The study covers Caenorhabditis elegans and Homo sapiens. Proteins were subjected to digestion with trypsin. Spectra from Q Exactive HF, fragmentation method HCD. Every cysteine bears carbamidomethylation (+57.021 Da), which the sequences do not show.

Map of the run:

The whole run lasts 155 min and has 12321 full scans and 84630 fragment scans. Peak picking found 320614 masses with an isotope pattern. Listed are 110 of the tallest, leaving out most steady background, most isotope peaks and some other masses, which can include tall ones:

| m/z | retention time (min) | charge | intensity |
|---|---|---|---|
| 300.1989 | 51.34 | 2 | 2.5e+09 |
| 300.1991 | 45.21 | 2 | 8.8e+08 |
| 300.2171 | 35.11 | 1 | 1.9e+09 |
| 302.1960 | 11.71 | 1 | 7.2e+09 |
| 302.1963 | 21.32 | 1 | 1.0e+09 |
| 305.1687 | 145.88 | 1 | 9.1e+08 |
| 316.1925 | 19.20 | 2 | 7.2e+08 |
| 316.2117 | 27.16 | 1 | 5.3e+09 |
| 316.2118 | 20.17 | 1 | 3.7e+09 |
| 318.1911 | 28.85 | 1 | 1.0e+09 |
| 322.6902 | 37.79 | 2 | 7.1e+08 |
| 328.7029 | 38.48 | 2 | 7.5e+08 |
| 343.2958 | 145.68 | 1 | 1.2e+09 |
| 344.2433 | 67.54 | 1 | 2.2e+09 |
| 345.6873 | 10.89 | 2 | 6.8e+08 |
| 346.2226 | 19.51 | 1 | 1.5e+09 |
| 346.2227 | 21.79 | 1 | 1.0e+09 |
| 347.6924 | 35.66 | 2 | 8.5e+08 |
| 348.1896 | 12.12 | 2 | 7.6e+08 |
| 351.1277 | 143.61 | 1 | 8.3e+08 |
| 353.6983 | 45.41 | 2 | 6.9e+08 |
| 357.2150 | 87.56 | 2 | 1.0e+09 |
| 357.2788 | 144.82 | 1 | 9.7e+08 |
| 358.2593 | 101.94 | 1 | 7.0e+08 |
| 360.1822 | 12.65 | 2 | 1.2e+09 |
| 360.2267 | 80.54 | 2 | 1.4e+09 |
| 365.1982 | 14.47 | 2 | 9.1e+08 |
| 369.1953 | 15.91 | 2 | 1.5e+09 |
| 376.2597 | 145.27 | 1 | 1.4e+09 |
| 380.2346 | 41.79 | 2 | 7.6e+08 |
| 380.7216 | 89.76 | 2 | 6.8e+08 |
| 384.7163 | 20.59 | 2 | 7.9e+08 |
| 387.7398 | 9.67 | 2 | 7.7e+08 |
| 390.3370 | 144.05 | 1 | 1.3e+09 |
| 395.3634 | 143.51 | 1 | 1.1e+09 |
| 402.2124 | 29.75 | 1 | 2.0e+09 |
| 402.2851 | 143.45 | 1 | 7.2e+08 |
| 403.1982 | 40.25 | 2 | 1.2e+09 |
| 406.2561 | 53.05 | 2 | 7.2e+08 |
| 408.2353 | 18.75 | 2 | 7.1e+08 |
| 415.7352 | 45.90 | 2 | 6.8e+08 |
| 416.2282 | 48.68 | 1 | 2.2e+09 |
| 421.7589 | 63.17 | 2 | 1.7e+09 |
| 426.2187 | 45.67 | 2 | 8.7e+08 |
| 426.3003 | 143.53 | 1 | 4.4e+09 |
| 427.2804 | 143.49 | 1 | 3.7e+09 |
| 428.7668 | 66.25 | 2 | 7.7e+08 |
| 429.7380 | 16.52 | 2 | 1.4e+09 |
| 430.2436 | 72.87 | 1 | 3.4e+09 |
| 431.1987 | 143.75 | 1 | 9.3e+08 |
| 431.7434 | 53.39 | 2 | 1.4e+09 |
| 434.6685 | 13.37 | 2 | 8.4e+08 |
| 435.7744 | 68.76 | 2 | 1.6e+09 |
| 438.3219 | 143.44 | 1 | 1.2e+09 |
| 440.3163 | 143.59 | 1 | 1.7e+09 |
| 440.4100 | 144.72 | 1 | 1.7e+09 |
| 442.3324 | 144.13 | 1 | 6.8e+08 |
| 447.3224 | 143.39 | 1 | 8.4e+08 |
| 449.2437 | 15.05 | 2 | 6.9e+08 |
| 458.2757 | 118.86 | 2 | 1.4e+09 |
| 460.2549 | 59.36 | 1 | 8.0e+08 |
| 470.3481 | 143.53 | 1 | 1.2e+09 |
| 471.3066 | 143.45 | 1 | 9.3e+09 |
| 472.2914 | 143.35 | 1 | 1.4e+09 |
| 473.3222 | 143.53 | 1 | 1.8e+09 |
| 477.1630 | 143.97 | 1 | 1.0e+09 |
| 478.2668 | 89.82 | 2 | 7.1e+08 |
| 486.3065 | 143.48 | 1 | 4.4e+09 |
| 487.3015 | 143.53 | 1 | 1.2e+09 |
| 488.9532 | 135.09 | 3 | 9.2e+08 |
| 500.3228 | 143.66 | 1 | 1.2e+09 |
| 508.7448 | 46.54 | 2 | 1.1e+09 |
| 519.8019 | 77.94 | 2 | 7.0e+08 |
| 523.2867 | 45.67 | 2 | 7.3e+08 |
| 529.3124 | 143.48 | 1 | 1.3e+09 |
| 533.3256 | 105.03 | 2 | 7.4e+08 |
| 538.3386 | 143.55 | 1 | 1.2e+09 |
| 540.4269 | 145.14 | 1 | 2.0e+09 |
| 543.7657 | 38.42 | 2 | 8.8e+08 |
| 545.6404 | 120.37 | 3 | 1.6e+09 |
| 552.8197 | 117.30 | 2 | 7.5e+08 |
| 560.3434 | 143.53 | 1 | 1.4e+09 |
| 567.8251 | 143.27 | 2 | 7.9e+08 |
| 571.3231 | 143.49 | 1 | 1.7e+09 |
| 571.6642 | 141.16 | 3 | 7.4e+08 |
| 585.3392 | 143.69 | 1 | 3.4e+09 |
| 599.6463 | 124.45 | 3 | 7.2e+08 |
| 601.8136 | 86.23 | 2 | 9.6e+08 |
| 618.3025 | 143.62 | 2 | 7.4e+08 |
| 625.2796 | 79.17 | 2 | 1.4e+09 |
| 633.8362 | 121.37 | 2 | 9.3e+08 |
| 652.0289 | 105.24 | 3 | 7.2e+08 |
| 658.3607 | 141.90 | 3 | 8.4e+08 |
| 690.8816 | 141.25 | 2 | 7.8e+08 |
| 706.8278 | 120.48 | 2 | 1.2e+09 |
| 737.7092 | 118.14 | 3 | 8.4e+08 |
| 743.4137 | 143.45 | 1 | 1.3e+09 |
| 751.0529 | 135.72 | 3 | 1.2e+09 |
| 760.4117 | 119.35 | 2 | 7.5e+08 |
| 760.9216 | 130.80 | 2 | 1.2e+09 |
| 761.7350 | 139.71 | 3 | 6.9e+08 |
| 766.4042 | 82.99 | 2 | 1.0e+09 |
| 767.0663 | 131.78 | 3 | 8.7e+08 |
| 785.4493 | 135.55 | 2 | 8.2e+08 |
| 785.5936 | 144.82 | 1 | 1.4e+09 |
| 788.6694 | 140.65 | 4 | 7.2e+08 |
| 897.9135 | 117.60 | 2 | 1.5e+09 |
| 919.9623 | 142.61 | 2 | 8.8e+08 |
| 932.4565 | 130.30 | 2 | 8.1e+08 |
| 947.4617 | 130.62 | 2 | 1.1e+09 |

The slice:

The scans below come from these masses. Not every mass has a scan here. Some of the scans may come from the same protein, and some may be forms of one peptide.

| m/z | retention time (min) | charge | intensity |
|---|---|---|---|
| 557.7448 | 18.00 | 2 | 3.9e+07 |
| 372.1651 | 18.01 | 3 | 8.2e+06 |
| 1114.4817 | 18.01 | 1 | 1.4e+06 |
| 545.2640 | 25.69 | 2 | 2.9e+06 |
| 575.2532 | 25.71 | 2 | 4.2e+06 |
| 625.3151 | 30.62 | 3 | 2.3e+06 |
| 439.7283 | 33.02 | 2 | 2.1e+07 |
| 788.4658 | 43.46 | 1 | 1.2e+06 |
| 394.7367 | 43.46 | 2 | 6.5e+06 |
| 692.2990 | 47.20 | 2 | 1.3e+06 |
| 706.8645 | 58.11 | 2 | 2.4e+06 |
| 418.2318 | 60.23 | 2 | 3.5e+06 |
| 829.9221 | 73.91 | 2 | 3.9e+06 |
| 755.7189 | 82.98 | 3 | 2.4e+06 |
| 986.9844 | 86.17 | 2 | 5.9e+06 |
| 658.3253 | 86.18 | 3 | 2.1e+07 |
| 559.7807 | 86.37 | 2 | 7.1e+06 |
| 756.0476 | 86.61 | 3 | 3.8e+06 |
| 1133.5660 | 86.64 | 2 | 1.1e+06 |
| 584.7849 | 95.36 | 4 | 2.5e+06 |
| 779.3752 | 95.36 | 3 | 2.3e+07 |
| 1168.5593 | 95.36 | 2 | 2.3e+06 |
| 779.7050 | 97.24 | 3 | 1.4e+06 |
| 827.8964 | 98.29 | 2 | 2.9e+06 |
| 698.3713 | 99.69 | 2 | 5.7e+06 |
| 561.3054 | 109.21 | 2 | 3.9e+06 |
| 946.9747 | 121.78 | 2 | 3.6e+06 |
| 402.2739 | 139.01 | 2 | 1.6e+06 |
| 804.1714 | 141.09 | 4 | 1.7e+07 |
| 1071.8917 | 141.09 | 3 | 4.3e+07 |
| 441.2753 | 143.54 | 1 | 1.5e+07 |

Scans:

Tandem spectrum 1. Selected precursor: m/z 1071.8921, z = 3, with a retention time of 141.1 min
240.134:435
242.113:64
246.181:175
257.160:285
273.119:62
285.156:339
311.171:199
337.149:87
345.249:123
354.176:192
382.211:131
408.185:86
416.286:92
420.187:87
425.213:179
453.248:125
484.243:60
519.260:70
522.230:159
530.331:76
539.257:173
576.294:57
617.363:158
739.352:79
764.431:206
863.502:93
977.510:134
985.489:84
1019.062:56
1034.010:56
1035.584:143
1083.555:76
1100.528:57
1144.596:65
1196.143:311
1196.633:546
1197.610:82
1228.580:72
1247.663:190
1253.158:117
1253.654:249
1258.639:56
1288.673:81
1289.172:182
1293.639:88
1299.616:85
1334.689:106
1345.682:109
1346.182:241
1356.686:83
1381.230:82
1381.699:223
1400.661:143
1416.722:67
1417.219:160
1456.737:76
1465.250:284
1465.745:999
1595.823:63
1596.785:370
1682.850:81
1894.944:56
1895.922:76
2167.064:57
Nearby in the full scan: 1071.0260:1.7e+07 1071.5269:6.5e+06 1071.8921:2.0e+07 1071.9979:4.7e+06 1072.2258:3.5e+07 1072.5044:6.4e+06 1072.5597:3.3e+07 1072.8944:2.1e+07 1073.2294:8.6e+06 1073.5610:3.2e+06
Peak annotations: 240.134 = internal AAP, 246.181 = y2, 257.160 = a4, 273.119 = internal SNA, 285.156 = b4, 311.171 = internal AAAP, 345.249 = y3, 354.176 = internal PAAN, 382.211 = b5, 416.286 = y4, 420.187 = internal FSNA, 425.213 = internal PAANA, 453.248 = b6, 484.243 = internal PDTAV, 530.331 = y5, 539.257 = internal PAANAN, 617.363 = y6, 764.431 = y7, 863.502 = y8, 1035.584 = y10, 1196.143 = y22^2, 1247.663 = y12, 1253.158 = y23^2, 1253.654 = y23^2 iso1, 1288.673 = y24^2, 1289.172 = y24^2 iso1, 1334.689 = y13, 1345.682 = y25^2, 1346.182 = y25^2 iso1, 1381.230 = y26^2, 1416.722 = y27^2, 1417.219 = y27^2 iso1, 1456.737 = y28-NH3^2, 1465.250 = y28^2
Leading candidate: AAAAPAANANPEELRLTFASPDTAVFSNAVVK (0.99)
Source protein: ATP synthase subunit delta, mitochondrial (F58F12.1, Q09544)

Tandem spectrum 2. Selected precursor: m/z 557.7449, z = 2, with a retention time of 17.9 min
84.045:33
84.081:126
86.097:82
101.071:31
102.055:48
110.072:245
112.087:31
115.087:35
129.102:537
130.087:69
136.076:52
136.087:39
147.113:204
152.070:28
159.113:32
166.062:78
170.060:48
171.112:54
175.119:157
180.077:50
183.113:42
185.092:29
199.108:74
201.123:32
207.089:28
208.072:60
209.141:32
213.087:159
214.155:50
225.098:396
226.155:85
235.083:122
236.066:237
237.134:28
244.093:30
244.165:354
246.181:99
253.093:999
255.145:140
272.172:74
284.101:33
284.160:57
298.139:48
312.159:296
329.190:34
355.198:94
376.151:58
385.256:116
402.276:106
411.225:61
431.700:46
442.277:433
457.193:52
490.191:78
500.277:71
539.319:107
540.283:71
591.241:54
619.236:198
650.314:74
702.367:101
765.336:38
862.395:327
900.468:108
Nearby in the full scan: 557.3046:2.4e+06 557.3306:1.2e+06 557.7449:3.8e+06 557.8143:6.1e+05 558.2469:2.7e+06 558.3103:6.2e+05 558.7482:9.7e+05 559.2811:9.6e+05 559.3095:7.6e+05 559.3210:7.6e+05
Peak annotations: 84.045 = immonium E-H2O, 84.081 = immonium K-NH3, 102.055 = immonium E, 110.072 = immonium H, 129.102 = y1-H2O, 130.087 = y1-NH3, 136.076 = immonium Y, 147.113 = y1, 225.098 = a2, 226.155 = y2-H2O, 235.083 = b2-H2O, 244.165 = y2, 253.093 = b2, 355.198 = y3-H2O, 376.151 = internal PDY, 431.700 = y7^2, 490.191 = internal PDYN, 619.236 = internal PDYNE, 650.314 = y5, 765.336 = y6, 862.395 = y7
Leading candidate: DHPDYNEPK (0.99)
Source protein: Ig-like domain-containing protein (igcm-3, A7LPD6)

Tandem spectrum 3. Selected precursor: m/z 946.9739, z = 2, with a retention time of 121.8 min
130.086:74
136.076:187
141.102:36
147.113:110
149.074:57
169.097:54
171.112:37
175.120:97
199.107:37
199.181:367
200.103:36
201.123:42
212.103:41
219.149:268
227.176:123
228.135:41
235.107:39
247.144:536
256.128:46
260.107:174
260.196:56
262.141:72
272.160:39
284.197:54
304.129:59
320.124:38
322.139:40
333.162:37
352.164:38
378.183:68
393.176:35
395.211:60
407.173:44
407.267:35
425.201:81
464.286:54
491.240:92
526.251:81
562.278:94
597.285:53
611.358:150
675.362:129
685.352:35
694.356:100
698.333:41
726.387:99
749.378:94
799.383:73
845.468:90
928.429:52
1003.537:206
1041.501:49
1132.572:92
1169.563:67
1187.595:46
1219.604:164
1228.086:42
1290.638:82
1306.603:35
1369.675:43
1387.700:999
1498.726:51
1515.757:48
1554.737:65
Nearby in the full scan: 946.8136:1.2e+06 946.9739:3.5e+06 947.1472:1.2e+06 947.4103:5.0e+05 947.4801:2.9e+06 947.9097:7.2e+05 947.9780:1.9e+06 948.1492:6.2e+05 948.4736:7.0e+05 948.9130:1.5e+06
Peak annotations: 130.086 = y1-NH3, 136.076 = immonium Y, 147.113 = y1, 200.103 = b2, 260.196 = y2, 1187.595 = y10
Leading candidate: QAFMLNPSQSVHEYLK picked at isotope +1 (0.40); or HSSLRMSTTGFVPCRR picked at isotope +1 (0.05)
Different peptides fit this precursor.
Source protein: Elongation factor Ts, mitochondrial (tsfm-1, Q20819), if the peptide is right

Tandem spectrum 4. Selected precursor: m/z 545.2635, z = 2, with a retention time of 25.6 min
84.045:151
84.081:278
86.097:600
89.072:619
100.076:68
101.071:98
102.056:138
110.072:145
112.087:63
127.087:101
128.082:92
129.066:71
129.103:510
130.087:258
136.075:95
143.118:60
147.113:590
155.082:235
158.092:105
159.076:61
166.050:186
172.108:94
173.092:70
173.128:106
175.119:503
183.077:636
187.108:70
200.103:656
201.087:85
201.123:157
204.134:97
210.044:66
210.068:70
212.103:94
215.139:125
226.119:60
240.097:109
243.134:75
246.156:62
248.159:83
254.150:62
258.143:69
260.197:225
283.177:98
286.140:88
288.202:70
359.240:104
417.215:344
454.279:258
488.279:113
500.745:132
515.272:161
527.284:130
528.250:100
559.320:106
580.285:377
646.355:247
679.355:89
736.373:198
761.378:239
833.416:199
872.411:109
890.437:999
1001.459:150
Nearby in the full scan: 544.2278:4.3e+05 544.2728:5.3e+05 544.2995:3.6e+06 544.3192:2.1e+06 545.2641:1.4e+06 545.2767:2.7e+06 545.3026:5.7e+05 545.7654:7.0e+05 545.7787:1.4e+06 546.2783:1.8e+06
Peak annotations: 84.045 = immonium E-H2O, 86.097 = immonium L/I, 101.071 = immonium Q, 102.056 = immonium E, 112.087 = immonium R-NH3, 158.092 = y1-NH3, 172.108 = a2, 175.119 = y1, 183.077 = b2-NH3, 200.103 = b2, 246.156 = y2, 359.240 = y3, 488.279 = y4, 500.745 = y9-H2O^2, 559.320 = y5, 646.355 = y6, 761.378 = y7, 872.411 = y8-H2O, 1001.459 = y9-NH3
Leading candidate: AQEDSAELAR (0.99)
Source protein: Protein containing ALS2cr12 (ALS2CR12) signature (pals-37, B6EU63)

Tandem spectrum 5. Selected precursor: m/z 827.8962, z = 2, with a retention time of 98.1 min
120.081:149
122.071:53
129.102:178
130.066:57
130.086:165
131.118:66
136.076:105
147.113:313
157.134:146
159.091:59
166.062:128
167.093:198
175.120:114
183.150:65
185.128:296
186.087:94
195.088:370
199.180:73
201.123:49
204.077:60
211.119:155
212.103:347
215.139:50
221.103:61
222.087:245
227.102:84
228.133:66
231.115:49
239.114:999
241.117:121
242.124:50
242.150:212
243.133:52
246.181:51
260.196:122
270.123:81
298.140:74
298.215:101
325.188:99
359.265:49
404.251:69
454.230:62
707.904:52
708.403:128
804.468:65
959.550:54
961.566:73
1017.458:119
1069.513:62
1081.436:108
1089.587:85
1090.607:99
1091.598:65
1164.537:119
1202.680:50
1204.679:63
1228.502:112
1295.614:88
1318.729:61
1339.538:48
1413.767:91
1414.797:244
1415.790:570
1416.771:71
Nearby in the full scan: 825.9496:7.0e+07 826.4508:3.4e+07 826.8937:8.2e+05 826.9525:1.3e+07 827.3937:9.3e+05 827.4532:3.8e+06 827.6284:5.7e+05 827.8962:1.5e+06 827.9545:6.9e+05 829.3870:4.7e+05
Peak annotations: 120.081 = immonium F, 129.102 = y1-H2O, 130.086 = y1-NH3, 147.113 = y1, 157.134 = a2, 185.128 = b2, 246.181 = y2, 298.215 = b3, 404.251 = y4, 1081.436 = y10, 1339.538 = y12-NH3
Leading candidate: ALIQFGENDM(ox)DSAVK picked at isotope +1 (0.99)
Source protein: Elongation factor Ts, mitochondrial (tsfm-1, Q20819)

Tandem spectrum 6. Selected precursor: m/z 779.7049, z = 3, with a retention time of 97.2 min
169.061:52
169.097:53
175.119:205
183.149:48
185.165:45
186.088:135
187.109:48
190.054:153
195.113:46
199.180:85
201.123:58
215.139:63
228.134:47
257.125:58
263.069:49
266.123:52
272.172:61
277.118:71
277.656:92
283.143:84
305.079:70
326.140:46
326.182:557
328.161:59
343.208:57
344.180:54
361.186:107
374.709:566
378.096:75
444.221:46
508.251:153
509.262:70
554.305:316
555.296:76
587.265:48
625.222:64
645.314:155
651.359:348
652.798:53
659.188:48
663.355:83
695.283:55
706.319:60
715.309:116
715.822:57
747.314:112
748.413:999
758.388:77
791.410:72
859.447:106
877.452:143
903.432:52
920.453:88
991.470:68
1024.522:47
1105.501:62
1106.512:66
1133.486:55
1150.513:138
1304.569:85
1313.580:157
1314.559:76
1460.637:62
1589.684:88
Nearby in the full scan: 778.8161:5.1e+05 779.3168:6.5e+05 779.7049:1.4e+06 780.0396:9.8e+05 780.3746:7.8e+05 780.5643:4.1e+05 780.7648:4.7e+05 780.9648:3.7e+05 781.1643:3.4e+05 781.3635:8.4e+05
Peak annotations: 169.061 = b2-NH3, 169.097 = internal AP, 175.119 = y1, 186.088 = b2, 195.113 = internal PP, 228.134 = internal NL, 266.123 = internal HQ, 272.172 = y2, 277.118 = internal FE, 277.656 = y5^2, 326.182 = y6^2, 343.208 = y3, 374.709 = y7^2, 508.251 = internal IHQE, 554.305 = y5, 651.359 = y6, 663.355 = b6, 748.413 = y7, 791.410 = b7, 859.447 = y8-H2O, 877.452 = y8, 903.432 = b8-NH3, 920.453 = b8, 1024.522 = y9, 1133.486 = b10-NH3, 1150.513 = b10, 1313.580 = b11, 1460.637 = b12, 1589.684 = b13
Leading candidate: ANLNIHQEN(deam)DYFEPPPNAPR (0.95)
Source protein: Ig-like domain-containing protein (igcm-3, A7LPD6)

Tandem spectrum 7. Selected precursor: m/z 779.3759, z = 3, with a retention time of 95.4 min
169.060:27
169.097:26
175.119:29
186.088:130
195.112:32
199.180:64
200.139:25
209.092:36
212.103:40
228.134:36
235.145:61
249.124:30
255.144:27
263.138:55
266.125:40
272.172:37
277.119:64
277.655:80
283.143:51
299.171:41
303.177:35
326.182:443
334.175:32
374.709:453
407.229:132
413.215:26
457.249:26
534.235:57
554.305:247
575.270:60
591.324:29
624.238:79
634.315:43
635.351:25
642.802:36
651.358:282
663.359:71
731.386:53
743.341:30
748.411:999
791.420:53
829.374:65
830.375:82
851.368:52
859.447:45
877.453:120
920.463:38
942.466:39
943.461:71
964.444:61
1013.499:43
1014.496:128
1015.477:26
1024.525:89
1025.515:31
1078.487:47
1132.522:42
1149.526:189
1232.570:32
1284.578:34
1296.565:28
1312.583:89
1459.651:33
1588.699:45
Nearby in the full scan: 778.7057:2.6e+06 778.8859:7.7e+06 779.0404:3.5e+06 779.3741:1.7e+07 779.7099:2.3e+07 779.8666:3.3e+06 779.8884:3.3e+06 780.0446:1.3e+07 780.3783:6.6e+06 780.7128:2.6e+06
Relative to scan 6, this peptide measures about 0.99 Da lighter. The peaks in common include scan 6's y5, y5^2, y6, y6^2, y7, y7^2, y8 and y9. Moved by the same mass: that scan's b10 to 1149.526, b11 to 1312.583, b12 to 1459.651, b13 to 1588.699.
Peak annotations: 169.060 = b2-NH3, 169.097 = internal AP, 175.119 = y1, 186.088 = b2, 195.112 = internal PP, 200.139 = internal NL-CO, 212.103 = internal PN, 228.134 = internal NL, 249.124 = internal FE-CO, 255.144 = y2-NH3, 266.125 = internal HQ, 272.172 = y2, 277.119 = internal FE, 277.655 = y5^2, 299.171 = b3, 326.182 = y6^2, 374.709 = y7^2, 413.215 = b4, 457.249 = y4, 554.305 = y5, 575.270 = b10^2, 642.802 = y11-H2O^2, 651.358 = y6, 663.359 = b6, 731.386 = y7-NH3, 748.411 = y7, 791.420 = b7, 859.447 = y8-H2O, 877.453 = y8, 920.463 = b8, 1024.525 = y9, 1149.526 = b10, 1312.583 = b11, 1459.651 = b12, 1588.699 = b13
Leading candidate: ANLNIHQENDYFEPPPNAPR (0.99)
Source protein: Ig-like domain-containing protein (igcm-3, A7LPD6)

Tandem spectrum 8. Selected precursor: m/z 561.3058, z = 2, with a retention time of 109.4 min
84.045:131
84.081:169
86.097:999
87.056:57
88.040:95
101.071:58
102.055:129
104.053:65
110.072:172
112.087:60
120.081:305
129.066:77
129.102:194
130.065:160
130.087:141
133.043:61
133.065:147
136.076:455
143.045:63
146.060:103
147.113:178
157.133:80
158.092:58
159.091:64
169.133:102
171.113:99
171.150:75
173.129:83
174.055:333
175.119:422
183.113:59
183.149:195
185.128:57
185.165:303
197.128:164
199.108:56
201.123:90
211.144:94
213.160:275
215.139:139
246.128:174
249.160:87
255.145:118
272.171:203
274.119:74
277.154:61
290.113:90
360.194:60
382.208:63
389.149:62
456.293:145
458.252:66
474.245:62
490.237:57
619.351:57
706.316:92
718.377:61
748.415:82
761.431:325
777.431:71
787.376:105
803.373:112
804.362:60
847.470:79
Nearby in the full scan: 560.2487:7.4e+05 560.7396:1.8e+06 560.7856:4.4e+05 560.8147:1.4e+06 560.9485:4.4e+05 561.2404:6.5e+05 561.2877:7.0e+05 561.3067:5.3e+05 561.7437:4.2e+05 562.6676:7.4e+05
Peak annotations: 84.081 = immonium K-NH3, 86.097 = immonium L/I, 129.102 = y1-H2O, 130.087 = y1-NH3, 133.043 = immonium C(cam), 136.076 = immonium Y, 147.113 = y1, 290.113 = y2-NH3, 748.415 = y7
Leading candidate: YPLALSLGCK (0.60)
Source protein: Decapping nuclease (eol-1, A5JYX9), if the peptide is right

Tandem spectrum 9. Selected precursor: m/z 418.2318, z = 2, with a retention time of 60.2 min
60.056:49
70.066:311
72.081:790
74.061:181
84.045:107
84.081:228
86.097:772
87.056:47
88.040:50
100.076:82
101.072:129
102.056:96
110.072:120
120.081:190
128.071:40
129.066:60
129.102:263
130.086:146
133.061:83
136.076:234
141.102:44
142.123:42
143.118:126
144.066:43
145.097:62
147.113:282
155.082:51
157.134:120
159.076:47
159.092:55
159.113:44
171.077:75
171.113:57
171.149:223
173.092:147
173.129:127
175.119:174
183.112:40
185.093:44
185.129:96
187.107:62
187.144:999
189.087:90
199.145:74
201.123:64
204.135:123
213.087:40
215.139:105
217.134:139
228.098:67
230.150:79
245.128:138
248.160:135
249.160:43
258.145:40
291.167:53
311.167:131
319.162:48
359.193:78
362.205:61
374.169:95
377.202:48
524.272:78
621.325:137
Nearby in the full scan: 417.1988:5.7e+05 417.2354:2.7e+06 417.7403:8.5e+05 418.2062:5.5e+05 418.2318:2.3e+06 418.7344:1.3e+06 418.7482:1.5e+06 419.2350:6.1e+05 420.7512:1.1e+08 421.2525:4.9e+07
Peak annotations: 70.066 = immonium P, 74.061 = a1, 84.045 = immonium E-H2O, 84.081 = immonium K-NH3, 86.097 = immonium L/I, 102.056 = immonium E, 120.081 = immonium F, 129.102 = y1-H2O, 130.086 = y1-NH3, 147.113 = y1, 187.144 = a2, 215.139 = b2, 217.134 = internal PF-CO, 230.150 = y2-H2O, 245.128 = internal PF, 248.160 = y2, 311.167 = y5^2, 359.193 = y3-H2O, 374.169 = internal PFE, 377.202 = y3, 524.272 = y4, 621.325 = y5
Leading candidate: TIPFETK (0.90)
Source protein: tRNA endonuclease vms-1 (vms-1, P34511)

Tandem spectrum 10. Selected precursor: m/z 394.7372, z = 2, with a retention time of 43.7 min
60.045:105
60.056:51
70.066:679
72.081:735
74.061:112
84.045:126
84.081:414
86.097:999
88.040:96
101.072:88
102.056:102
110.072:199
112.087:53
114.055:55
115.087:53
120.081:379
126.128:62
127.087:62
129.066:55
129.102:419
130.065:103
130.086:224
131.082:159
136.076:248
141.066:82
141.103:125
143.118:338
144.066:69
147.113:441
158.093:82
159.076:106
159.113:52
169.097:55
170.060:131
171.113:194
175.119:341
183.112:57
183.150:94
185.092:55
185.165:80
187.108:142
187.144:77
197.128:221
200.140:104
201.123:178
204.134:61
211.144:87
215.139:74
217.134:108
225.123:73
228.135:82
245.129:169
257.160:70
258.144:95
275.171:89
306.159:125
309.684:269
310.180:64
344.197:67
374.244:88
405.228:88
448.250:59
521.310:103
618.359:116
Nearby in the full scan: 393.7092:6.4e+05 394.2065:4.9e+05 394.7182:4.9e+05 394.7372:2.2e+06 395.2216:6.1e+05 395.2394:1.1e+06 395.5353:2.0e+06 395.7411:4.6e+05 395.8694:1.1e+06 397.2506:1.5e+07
Peak annotations: 70.066 = immonium P, 72.081 = immonium V, 84.045 = immonium Q-NH3, 84.081 = immonium K-NH3, 101.072 = immonium Q, 120.081 = immonium F, 129.102 = y1-H2O, 130.086 = y1-NH3, 143.118 = a2, 147.113 = y1, 171.113 = b2, 257.160 = y2-H2O, 258.144 = y2-NH3, 275.171 = y2, 309.684 = y5^2, 344.197 = internal PFV, 521.310 = y4, 618.359 = y5
Leading candidate: VAPFVQK (0.95)
Source protein: TransThyretin-Related family domain (CELE_F17E9.3, O61523)

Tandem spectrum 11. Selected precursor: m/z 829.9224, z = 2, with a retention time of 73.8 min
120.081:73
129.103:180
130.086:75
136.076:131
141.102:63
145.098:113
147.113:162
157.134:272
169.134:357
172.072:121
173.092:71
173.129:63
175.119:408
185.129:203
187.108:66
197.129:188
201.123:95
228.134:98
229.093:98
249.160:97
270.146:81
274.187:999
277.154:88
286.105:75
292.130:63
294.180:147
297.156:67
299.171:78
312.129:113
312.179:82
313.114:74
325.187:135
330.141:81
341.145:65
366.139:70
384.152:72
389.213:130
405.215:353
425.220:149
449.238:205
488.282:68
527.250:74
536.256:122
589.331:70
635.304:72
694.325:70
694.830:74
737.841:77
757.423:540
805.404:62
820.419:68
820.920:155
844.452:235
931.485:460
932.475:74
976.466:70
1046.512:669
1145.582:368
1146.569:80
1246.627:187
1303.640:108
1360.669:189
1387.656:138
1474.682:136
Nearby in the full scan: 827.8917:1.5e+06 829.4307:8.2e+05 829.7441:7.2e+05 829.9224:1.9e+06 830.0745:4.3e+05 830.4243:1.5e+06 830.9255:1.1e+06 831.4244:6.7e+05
Peak annotations: 145.098 = internal AT-CO, 157.134 = a2, 172.072 = internal NG, 173.092 = internal AT, 173.129 = internal TV-CO, 175.119 = y1, 185.129 = b2, 201.123 = internal TV, 228.134 = internal LN, 229.093 = internal NGG, 270.146 = internal PAT, 274.187 = y2, 299.171 = b3, 330.141 = internal NGGT, 389.213 = y3, 488.282 = y4, 589.331 = y5, 757.423 = y7, 820.920 = parent-H2O^2, 844.452 = y8, 931.485 = y9, 1046.512 = y10, 1145.582 = y11, 1246.627 = y12, 1303.640 = y13, 1360.669 = y14
Leading candidate: ALNGGTVDSSPATVDVR (0.99)
Source protein: Ig-like domain-containing protein (igcm-3, A7LPD6)

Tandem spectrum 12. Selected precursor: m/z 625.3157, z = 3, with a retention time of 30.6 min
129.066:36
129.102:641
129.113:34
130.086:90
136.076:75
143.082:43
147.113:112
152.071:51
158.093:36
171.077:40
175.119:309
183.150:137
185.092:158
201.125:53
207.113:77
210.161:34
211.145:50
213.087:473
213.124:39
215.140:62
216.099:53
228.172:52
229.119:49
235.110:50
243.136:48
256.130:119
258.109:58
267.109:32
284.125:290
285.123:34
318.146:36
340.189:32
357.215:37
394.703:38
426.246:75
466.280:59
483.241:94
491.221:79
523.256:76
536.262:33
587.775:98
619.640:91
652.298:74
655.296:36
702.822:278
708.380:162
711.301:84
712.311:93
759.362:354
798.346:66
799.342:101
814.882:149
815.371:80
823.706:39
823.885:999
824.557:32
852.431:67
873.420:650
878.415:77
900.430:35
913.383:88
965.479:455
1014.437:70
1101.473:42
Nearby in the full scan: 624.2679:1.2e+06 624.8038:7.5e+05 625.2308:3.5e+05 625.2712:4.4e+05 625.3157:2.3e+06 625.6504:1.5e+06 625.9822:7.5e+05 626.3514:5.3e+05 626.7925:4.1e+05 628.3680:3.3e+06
Peak annotations: 129.113 = immonium R, 158.093 = y1-NH3, 175.119 = y1, 201.125 = internal VE-CO, 210.161 = b2-H2O, 211.145 = b2-NH3, 215.140 = internal LT, 228.172 = b2, 229.119 = internal VE, 243.136 = internal EL, 258.109 = internal EQ, 340.189 = b3-NH3, 357.215 = b3, 394.703 = y6^2, 523.256 = y8^2, 587.775 = y9^2, 619.640 = parent-NH3^3, 652.298 = y10^2, 702.822 = y11^2, 759.362 = y12^2, 814.882 = y13-H2O^2, 815.371 = y13-NH3^2, 823.885 = y13^2, 873.420 = y14^2
Leading candidate: KVELTEEQEREQAER (0.99)
Source protein: tRNA endonuclease vms-1 (vms-1, P34511)

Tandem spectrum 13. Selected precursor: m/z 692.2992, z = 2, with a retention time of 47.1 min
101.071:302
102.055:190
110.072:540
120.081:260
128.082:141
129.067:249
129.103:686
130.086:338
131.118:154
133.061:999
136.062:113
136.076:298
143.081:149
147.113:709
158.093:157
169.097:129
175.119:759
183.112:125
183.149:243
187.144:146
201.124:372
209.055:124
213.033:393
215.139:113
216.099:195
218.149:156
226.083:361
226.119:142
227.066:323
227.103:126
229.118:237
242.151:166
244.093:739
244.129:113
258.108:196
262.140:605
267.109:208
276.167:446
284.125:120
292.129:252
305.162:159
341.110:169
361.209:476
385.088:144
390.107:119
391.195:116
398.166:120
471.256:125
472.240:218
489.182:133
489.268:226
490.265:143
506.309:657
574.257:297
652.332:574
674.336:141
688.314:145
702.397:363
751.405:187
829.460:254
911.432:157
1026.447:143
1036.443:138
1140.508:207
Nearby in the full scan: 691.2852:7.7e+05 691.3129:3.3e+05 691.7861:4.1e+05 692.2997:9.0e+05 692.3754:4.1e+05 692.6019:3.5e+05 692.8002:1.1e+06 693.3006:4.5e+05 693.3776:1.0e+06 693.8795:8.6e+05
Peak annotations: 101.071 = immonium Q, 129.103 = y1-H2O, 130.086 = y1-NH3, 136.076 = immonium Y, 147.113 = y1, 216.099 = a2, 226.083 = b2-H2O, 227.066 = b2-NH3, 244.093 = b2, 244.129 = y2-H2O, 262.140 = y2, 341.110 = b3-NH3, 361.209 = y3, 390.107 = internal NDC, 391.195 = internal VYQ, 471.256 = y4-H2O, 472.240 = y4-NH3, 489.268 = y4, 490.265 = internal VYQV, 652.332 = y5, 751.405 = y6, 911.432 = y7, 1140.508 = y9
Leading candidate: DQNDCVYQVDK (0.99)
Source protein: Decapping nuclease (eol-1, A5JYX9)

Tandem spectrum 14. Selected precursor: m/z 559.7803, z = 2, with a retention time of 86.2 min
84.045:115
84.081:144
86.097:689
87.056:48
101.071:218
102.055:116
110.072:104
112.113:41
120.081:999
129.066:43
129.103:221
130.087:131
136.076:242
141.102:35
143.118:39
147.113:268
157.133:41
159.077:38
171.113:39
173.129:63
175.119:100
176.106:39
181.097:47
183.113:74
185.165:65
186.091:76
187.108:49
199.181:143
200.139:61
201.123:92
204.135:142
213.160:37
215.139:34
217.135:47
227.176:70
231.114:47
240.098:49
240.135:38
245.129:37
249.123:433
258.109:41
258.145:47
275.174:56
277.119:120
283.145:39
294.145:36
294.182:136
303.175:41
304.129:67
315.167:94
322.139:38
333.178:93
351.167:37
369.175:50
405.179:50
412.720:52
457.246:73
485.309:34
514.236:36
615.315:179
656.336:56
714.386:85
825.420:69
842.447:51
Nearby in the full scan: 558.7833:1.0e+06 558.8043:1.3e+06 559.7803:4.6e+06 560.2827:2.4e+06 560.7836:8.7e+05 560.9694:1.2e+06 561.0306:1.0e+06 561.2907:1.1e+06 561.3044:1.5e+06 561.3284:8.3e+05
Peak annotations: 84.045 = immonium E-H2O, 84.081 = immonium K-NH3, 101.071 = immonium Q, 102.055 = immonium E, 120.081 = immonium F, 129.103 = y1-H2O, 130.087 = y1-NH3, 136.076 = immonium Y, 147.113 = y1, 159.077 = internal GT, 240.098 = internal EQ-H2O, 240.135 = internal VGT-H2O, 249.123 = a2, 258.109 = internal EQ, 258.145 = internal VGT, 277.119 = b2, 294.182 = y2, 304.129 = internal GTY-H2O, 322.139 = internal GTY, 405.179 = b3, 412.720 = y7-H2O^2, 457.246 = y3, 615.315 = y5, 714.386 = y6, 825.420 = y7-NH3, 842.447 = y7
Leading candidate: FEQVGTYFK (0.99)
Source protein: Decapping nuclease (eol-1, A5JYX9)

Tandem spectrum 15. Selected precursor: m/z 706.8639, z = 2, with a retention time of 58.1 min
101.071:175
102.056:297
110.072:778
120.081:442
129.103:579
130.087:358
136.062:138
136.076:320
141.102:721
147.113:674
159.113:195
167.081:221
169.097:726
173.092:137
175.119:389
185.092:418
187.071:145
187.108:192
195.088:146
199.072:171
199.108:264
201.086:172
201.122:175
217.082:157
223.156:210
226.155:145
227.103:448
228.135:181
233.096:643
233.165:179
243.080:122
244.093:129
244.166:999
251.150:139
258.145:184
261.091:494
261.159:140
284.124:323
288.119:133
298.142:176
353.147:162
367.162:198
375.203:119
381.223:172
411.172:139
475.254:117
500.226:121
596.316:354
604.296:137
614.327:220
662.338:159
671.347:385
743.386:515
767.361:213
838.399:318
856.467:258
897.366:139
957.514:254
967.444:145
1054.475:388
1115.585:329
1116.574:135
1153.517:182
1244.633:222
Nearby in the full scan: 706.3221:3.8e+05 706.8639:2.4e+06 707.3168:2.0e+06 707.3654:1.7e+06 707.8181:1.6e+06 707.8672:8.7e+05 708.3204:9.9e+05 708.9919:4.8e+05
Peak annotations: 102.056 = immonium E, 110.072 = immonium H, 120.081 = immonium F, 129.103 = y1-H2O, 130.087 = y1-NH3, 141.102 = a2, 147.113 = y1, 169.097 = b2, 187.071 = internal EG, 199.108 = internal PE-CO, 226.155 = y2-H2O, 227.103 = internal PE, 233.165 = internal LF-CO, 244.166 = y2, 261.159 = internal LF, 284.124 = internal PEG, 288.119 = internal EGT, 298.142 = b3, 381.223 = y3, 596.316 = y6, 662.338 = y13-H2O^2, 671.347 = y13^2, 743.386 = y7, 856.467 = y8, 957.514 = y9, 1115.585 = y11, 1244.633 = y12
Leading candidate: APEGTTLFGASHPK (0.99)
Source protein: Elongation factor Ts, mitochondrial (tsfm-1, Q20819)

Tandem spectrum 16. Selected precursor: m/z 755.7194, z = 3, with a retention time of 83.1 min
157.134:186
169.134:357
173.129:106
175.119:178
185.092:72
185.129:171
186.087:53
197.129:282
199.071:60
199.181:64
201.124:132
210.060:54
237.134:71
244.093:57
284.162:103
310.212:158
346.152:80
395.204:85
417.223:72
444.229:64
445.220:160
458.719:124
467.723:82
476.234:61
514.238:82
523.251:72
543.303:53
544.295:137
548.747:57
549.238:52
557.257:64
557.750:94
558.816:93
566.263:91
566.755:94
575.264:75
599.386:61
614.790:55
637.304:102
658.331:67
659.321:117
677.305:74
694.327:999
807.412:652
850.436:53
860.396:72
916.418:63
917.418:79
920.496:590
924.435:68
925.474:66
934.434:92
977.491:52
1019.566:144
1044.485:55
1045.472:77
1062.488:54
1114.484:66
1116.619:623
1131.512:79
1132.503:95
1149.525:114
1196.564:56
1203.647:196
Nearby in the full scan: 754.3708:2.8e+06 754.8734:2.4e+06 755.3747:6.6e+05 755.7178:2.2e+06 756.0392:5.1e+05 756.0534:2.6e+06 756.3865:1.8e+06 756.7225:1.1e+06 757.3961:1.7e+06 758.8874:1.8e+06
Peak annotations: 169.134 = internal PV-CO, 175.119 = y1, 185.092 = internal SP, 186.087 = internal GQ, 197.129 = internal PV, 237.134 = internal HV, 284.162 = internal SPV, 310.212 = internal PVL, 346.152 = b3-NH3, 395.204 = y3, 445.220 = b4-NH3, 458.719 = b9-H2O^2, 467.723 = b9^2, 543.303 = b5-H2O, 544.295 = b5-NH3, 558.816 = y10^2, 566.263 = b11-H2O^2, 566.755 = b11-NH3^2, 575.264 = b11^2, 614.790 = b12-H2O^2, 637.304 = y5, 658.331 = b6-H2O, 659.321 = b6-NH3, 677.305 = y6-NH3, 694.327 = y6, 807.412 = y7, 860.396 = b8-NH3, 916.418 = b9-H2O, 917.418 = b9-NH3, 920.496 = y8, 934.434 = b9, 1019.566 = y9, 1044.485 = b10-H2O, 1045.472 = b10-NH3, 1062.488 = b10, 1116.619 = y10, 1131.512 = b11-H2O, 1132.503 = b11-NH3, 1149.525 = b11, 1203.647 = y11
Leading candidate: QPHVVDSNGQSPVLIGNQGYR (0.99)
Source protein: Ig-like domain-containing protein (igcm-3, A7LPD6)

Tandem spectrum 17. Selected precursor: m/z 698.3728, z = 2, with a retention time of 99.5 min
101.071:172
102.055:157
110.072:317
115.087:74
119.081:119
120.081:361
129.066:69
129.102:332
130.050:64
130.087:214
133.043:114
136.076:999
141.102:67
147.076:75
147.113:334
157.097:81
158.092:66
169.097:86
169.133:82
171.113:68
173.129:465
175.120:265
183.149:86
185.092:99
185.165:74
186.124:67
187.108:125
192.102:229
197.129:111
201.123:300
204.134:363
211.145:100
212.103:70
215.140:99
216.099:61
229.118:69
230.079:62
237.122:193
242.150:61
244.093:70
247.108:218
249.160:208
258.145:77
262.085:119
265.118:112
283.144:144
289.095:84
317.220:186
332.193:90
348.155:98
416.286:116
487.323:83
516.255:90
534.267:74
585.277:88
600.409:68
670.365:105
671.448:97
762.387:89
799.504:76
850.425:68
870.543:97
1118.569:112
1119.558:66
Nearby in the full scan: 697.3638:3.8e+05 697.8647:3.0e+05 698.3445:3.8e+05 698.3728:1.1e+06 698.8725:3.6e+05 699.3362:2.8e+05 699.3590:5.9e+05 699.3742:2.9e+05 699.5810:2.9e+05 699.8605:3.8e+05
Peak annotations: 101.071 = immonium Q, 129.102 = y1-H2O, 130.087 = y1-NH3, 133.043 = immonium C(cam), 136.076 = immonium Y, 147.113 = y1, 186.124 = y2-H2O, 187.108 = y2-NH3, 204.134 = y2, 237.122 = a2, 247.108 = b2-H2O, 265.118 = b2, 317.220 = y3, 348.155 = b3-H2O, 416.286 = y4, 487.323 = y5, 600.409 = y6, 671.448 = y7, 799.504 = y8, 870.543 = y9
Leading candidate: YTTCAQALAVIGK (0.99)
Source protein: Mitochondrial carrier (mtch-1, H2KYJ5)

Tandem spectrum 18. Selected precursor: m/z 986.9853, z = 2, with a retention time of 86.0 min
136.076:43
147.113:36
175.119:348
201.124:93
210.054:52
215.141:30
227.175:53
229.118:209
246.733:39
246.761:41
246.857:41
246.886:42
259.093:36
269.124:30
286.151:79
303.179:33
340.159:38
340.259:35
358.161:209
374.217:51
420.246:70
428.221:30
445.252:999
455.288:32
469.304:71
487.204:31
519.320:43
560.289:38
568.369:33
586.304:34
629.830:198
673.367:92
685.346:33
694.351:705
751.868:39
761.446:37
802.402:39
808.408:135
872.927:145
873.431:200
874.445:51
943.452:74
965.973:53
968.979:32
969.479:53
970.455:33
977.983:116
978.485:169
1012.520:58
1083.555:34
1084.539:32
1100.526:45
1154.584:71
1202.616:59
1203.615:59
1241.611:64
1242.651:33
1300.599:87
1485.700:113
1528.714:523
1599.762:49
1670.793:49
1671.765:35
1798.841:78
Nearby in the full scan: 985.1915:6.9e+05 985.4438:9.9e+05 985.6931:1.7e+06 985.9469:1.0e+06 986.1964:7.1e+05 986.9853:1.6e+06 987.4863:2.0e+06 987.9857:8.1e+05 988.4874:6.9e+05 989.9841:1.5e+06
Peak annotations: 175.119 = y1, 201.124 = a2, 229.118 = b2, 259.093 = internal EE, 286.151 = y2-NH3, 303.179 = y2, 358.161 = b3, 374.217 = y3, 428.221 = y4-NH3, 445.252 = y4, 487.204 = internal EEID, 560.289 = y5, 586.304 = y11^2, 629.830 = y12^2, 673.367 = y6, 685.346 = y13-H2O^2, 694.351 = y13^2, 751.868 = y14^2, 802.402 = y7, 808.408 = y15^2, 872.927 = y16^2, 873.431 = y8, 977.983 = parent-H2O^2, 978.485 = parent-NH3^2, 1012.520 = y9-NH3, 1083.555 = y10-NH3, 1100.526 = b10, 1154.584 = y11-NH3, 1241.611 = y12-NH3, 1300.599 = b12, 1485.700 = y14-NH3, 1528.714 = b14, 1599.762 = b15, 1670.793 = b16, 1798.841 = b17
Leading candidate: VEEIDESAARAELDAAQR (0.99)
Source protein: ATP synthase subunit delta, mitochondrial (F58F12.1, Q09544)

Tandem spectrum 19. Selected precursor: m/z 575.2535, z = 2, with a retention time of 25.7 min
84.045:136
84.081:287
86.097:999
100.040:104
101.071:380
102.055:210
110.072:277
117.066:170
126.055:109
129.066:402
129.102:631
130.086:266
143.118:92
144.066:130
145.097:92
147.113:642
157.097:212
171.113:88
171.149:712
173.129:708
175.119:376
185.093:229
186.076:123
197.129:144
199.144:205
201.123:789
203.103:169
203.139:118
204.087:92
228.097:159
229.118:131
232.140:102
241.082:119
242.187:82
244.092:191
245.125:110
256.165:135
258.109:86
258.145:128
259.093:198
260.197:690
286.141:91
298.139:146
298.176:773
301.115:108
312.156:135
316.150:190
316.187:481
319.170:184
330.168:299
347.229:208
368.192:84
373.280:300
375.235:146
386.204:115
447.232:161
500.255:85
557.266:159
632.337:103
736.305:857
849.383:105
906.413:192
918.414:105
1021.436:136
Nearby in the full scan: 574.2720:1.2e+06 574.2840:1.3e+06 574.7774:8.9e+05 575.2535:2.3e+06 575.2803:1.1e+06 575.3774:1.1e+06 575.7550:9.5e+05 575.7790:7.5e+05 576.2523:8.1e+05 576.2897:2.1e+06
Peak annotations: 84.045 = immonium Q-NH3, 86.097 = immonium L/I, 101.071 = a2, 129.066 = b2, 175.119 = y1, 232.140 = y2, 244.092 = b3, 286.141 = internal DGL, 301.115 = b4, 319.170 = y3, 447.232 = y4, 736.305 = y6, 849.383 = y7, 906.413 = y8, 1021.436 = y9
Leading candidate: GADGLCQ(deam)QSGR (0.95)
Source protein: Ig-like domain-containing protein (igcm-3, A7LPD6)

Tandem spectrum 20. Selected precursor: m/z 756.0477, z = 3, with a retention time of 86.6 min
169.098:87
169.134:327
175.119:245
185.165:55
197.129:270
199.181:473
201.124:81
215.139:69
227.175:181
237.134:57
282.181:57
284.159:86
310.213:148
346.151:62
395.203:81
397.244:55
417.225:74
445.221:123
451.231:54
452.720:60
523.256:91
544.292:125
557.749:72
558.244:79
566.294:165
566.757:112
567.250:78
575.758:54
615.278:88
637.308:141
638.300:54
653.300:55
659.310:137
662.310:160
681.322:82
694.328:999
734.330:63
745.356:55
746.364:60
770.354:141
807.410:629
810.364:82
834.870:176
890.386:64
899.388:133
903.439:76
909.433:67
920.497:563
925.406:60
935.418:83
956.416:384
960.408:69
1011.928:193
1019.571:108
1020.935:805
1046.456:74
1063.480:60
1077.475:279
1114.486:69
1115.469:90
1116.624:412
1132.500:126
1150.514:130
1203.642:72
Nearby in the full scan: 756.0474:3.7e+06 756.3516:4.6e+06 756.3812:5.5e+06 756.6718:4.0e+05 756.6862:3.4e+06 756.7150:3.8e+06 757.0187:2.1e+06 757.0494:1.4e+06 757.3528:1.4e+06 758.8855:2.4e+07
Against scan 16, the neutral mass is about 0.98 Da heavier. Recurring here: that scan's y3, y5, y6, y7, y8, y9, y10 and y11. Shifted by that mass, divided by the ion's charge: that scan's b9 to 935.418, b10 to 1063.480, b11 to 1150.514, b11^2 to 575.758.
Peak annotations: 169.134 = internal PV-CO, 175.119 = y1, 197.129 = internal PV, 199.181 = internal LI-CO, 227.175 = internal LI, 237.134 = internal HV, 284.159 = internal SPV, 310.213 = internal PVL, 346.151 = b3-NH3, 395.203 = y3, 397.244 = internal SPVL, 445.221 = b4-NH3, 451.231 = internal HVVD, 523.256 = y4, 544.292 = b5-NH3, 566.757 = b11-H2O^2, 567.250 = b11-NH3^2, 575.758 = b11^2, 615.278 = b12-H2O^2, 637.308 = y5, 659.310 = b6-NH3, 694.328 = y6, 745.356 = b7-H2O, 807.410 = y7, 920.497 = y8, 935.418 = b9, 1019.571 = y9, 1046.456 = b10-NH3, 1063.480 = b10, 1116.624 = y10, 1132.500 = b11-H2O, 1150.514 = b11, 1203.642 = y11
Leading candidate: QPHVVDSN(deam)GQSPVLIGNQGYR (0.90)
Source protein: Ig-like domain-containing protein (igcm-3, A7LPD6)

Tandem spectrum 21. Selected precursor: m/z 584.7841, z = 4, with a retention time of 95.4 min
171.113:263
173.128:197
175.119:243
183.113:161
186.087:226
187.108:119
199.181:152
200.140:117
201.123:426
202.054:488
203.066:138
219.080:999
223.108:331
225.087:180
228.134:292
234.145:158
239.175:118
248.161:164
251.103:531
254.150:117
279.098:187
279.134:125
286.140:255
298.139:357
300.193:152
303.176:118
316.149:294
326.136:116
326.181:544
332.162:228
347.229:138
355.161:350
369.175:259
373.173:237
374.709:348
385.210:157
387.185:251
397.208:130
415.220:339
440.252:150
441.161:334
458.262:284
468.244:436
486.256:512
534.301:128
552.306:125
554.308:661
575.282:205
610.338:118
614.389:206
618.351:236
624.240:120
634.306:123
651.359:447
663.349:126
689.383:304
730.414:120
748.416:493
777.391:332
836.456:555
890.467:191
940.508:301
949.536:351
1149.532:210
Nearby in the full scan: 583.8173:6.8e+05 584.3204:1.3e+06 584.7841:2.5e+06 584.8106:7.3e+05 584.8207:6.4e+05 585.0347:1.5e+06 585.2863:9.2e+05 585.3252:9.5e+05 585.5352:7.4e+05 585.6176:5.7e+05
The same neutral mass as scan 7, in a different charge state and at about the same time. The peaks in common include that scan's b2, b10, y1, y5, y6, y6^2, y7 and y7^2.
Peak annotations: 175.119 = y1, 186.087 = b2, 326.181 = y6^2, 374.709 = y7^2, 554.308 = y5, 651.359 = y6, 748.416 = y7, 1149.532 = b10
Leading candidate: ANLNIHQENDYFEPPPNAPR (0.90)
Source protein: Ig-like domain-containing protein (igcm-3, A7LPD6)

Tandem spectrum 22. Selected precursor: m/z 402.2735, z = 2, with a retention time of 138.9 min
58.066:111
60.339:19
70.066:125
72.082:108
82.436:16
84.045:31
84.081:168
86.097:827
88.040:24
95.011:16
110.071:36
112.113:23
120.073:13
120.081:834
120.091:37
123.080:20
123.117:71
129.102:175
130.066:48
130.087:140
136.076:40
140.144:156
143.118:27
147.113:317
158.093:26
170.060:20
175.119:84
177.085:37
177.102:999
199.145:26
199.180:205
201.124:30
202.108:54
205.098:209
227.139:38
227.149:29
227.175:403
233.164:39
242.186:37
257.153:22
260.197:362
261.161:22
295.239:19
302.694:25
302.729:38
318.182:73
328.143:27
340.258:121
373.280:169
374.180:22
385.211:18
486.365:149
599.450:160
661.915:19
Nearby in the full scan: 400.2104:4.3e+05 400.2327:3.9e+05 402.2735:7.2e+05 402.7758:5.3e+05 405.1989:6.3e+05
Peak annotations: none made
Leading candidate: none found

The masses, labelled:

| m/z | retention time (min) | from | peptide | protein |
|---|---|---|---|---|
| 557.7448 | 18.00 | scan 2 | DHPDYNEPK | igcm-3 |
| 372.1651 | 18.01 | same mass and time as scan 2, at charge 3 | DHPDYNEPK | igcm-3 |
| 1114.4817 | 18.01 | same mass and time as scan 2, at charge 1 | DHPDYNEPK | igcm-3 |
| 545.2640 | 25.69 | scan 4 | AQEDSAELAR | pals-37 |
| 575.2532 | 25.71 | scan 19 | GADGLCQ(deam)QSGR | igcm-3 |
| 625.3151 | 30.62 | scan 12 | KVELTEEQEREQAER | vms-1 |
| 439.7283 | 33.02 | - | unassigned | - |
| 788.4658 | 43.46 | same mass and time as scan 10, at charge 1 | VAPFVQK | TransThyretin-Related family domain (O61523) |
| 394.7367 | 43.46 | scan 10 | VAPFVQK | TransThyretin-Related family domain (O61523) |
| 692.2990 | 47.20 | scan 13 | DQNDCVYQVDK | eol-1 |
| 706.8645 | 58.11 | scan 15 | APEGTTLFGASHPK | tsfm-1 |
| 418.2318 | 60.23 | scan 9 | TIPFETK | vms-1 |
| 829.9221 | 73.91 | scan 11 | ALNGGTVDSSPATVDVR | igcm-3 |
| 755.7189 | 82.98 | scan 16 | QPHVVDSNGQSPVLIGNQGYR | igcm-3 |
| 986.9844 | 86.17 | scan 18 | VEEIDESAARAELDAAQR | F58F12.1 |
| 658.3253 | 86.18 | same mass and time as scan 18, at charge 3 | VEEIDESAARAELDAAQR | F58F12.1 |
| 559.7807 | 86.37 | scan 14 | FEQVGTYFK | eol-1 |
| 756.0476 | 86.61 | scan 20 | QPHVVDSN(deam)GQSPVLIGNQGYR | igcm-3 |
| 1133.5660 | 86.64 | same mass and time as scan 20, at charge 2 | QPHVVDSN(deam)GQSPVLIGNQGYR | igcm-3 |
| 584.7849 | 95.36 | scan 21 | ANLNIHQENDYFEPPPNAPR | igcm-3 |
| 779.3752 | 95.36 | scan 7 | ANLNIHQENDYFEPPPNAPR | igcm-3 |
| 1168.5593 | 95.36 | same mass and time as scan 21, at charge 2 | ANLNIHQENDYFEPPPNAPR | igcm-3 |
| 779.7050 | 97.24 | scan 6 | ANLNIHQEN(deam)DYFEPPPNAPR | igcm-3 |
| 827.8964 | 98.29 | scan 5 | ALIQFGENDM(ox)DSAVK picked at isotope +1 | tsfm-1 |
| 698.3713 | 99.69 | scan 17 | YTTCAQALAVIGK | mtch-1 |
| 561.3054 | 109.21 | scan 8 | YPLALSLGCK (uncertain) | eol-1, if the peptide is right |
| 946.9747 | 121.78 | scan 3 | QAFMLNPSQSVHEYLK picked at isotope +1 (only a guess) | tsfm-1, if the peptide is right |
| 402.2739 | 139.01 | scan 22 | unassigned | - |
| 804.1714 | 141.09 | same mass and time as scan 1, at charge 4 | AAAAPAANANPEELRLTFASPDTAVFSNAVVK | F58F12.1 |
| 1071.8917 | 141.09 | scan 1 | AAAAPAANANPEELRLTFASPDTAVFSNAVVK | F58F12.1 |
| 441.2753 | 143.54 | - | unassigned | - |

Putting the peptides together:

- Scans 1 and 18: 2 peptides of ATP synthase subunit delta, mitochondrial (F58F12.1, Q09544). These scans cover residues 18-49 and 115-132 of its 163 residues.
- Scans 2, 6, 7, 11, 16, 19, 20 and 21: 5 peptides of Ig-like domain-containing protein (igcm-3, A7LPD6). These scans cover residues 125-141, 145-165, 173-183, 535-543 and 546-565 of its 591 residues.
- Scans 5 and 15: 2 peptides of Elongation factor Ts, mitochondrial (tsfm-1, Q20819). These scans cover residues 47-61 and 184-197 of its 316 residues. Scan 3 may belong here too.
- Scans 9 and 12: 2 peptides of tRNA endonuclease vms-1 (vms-1, P34511). These scans cover residues 288-294 and 512-526 of its 618 residues.
- Scans 13 and 14: 2 peptides of Decapping nuclease (eol-1, A5JYX9). These scans cover residues 7-15 and 234-244 of its 316 residues. Scan 8 may belong here too.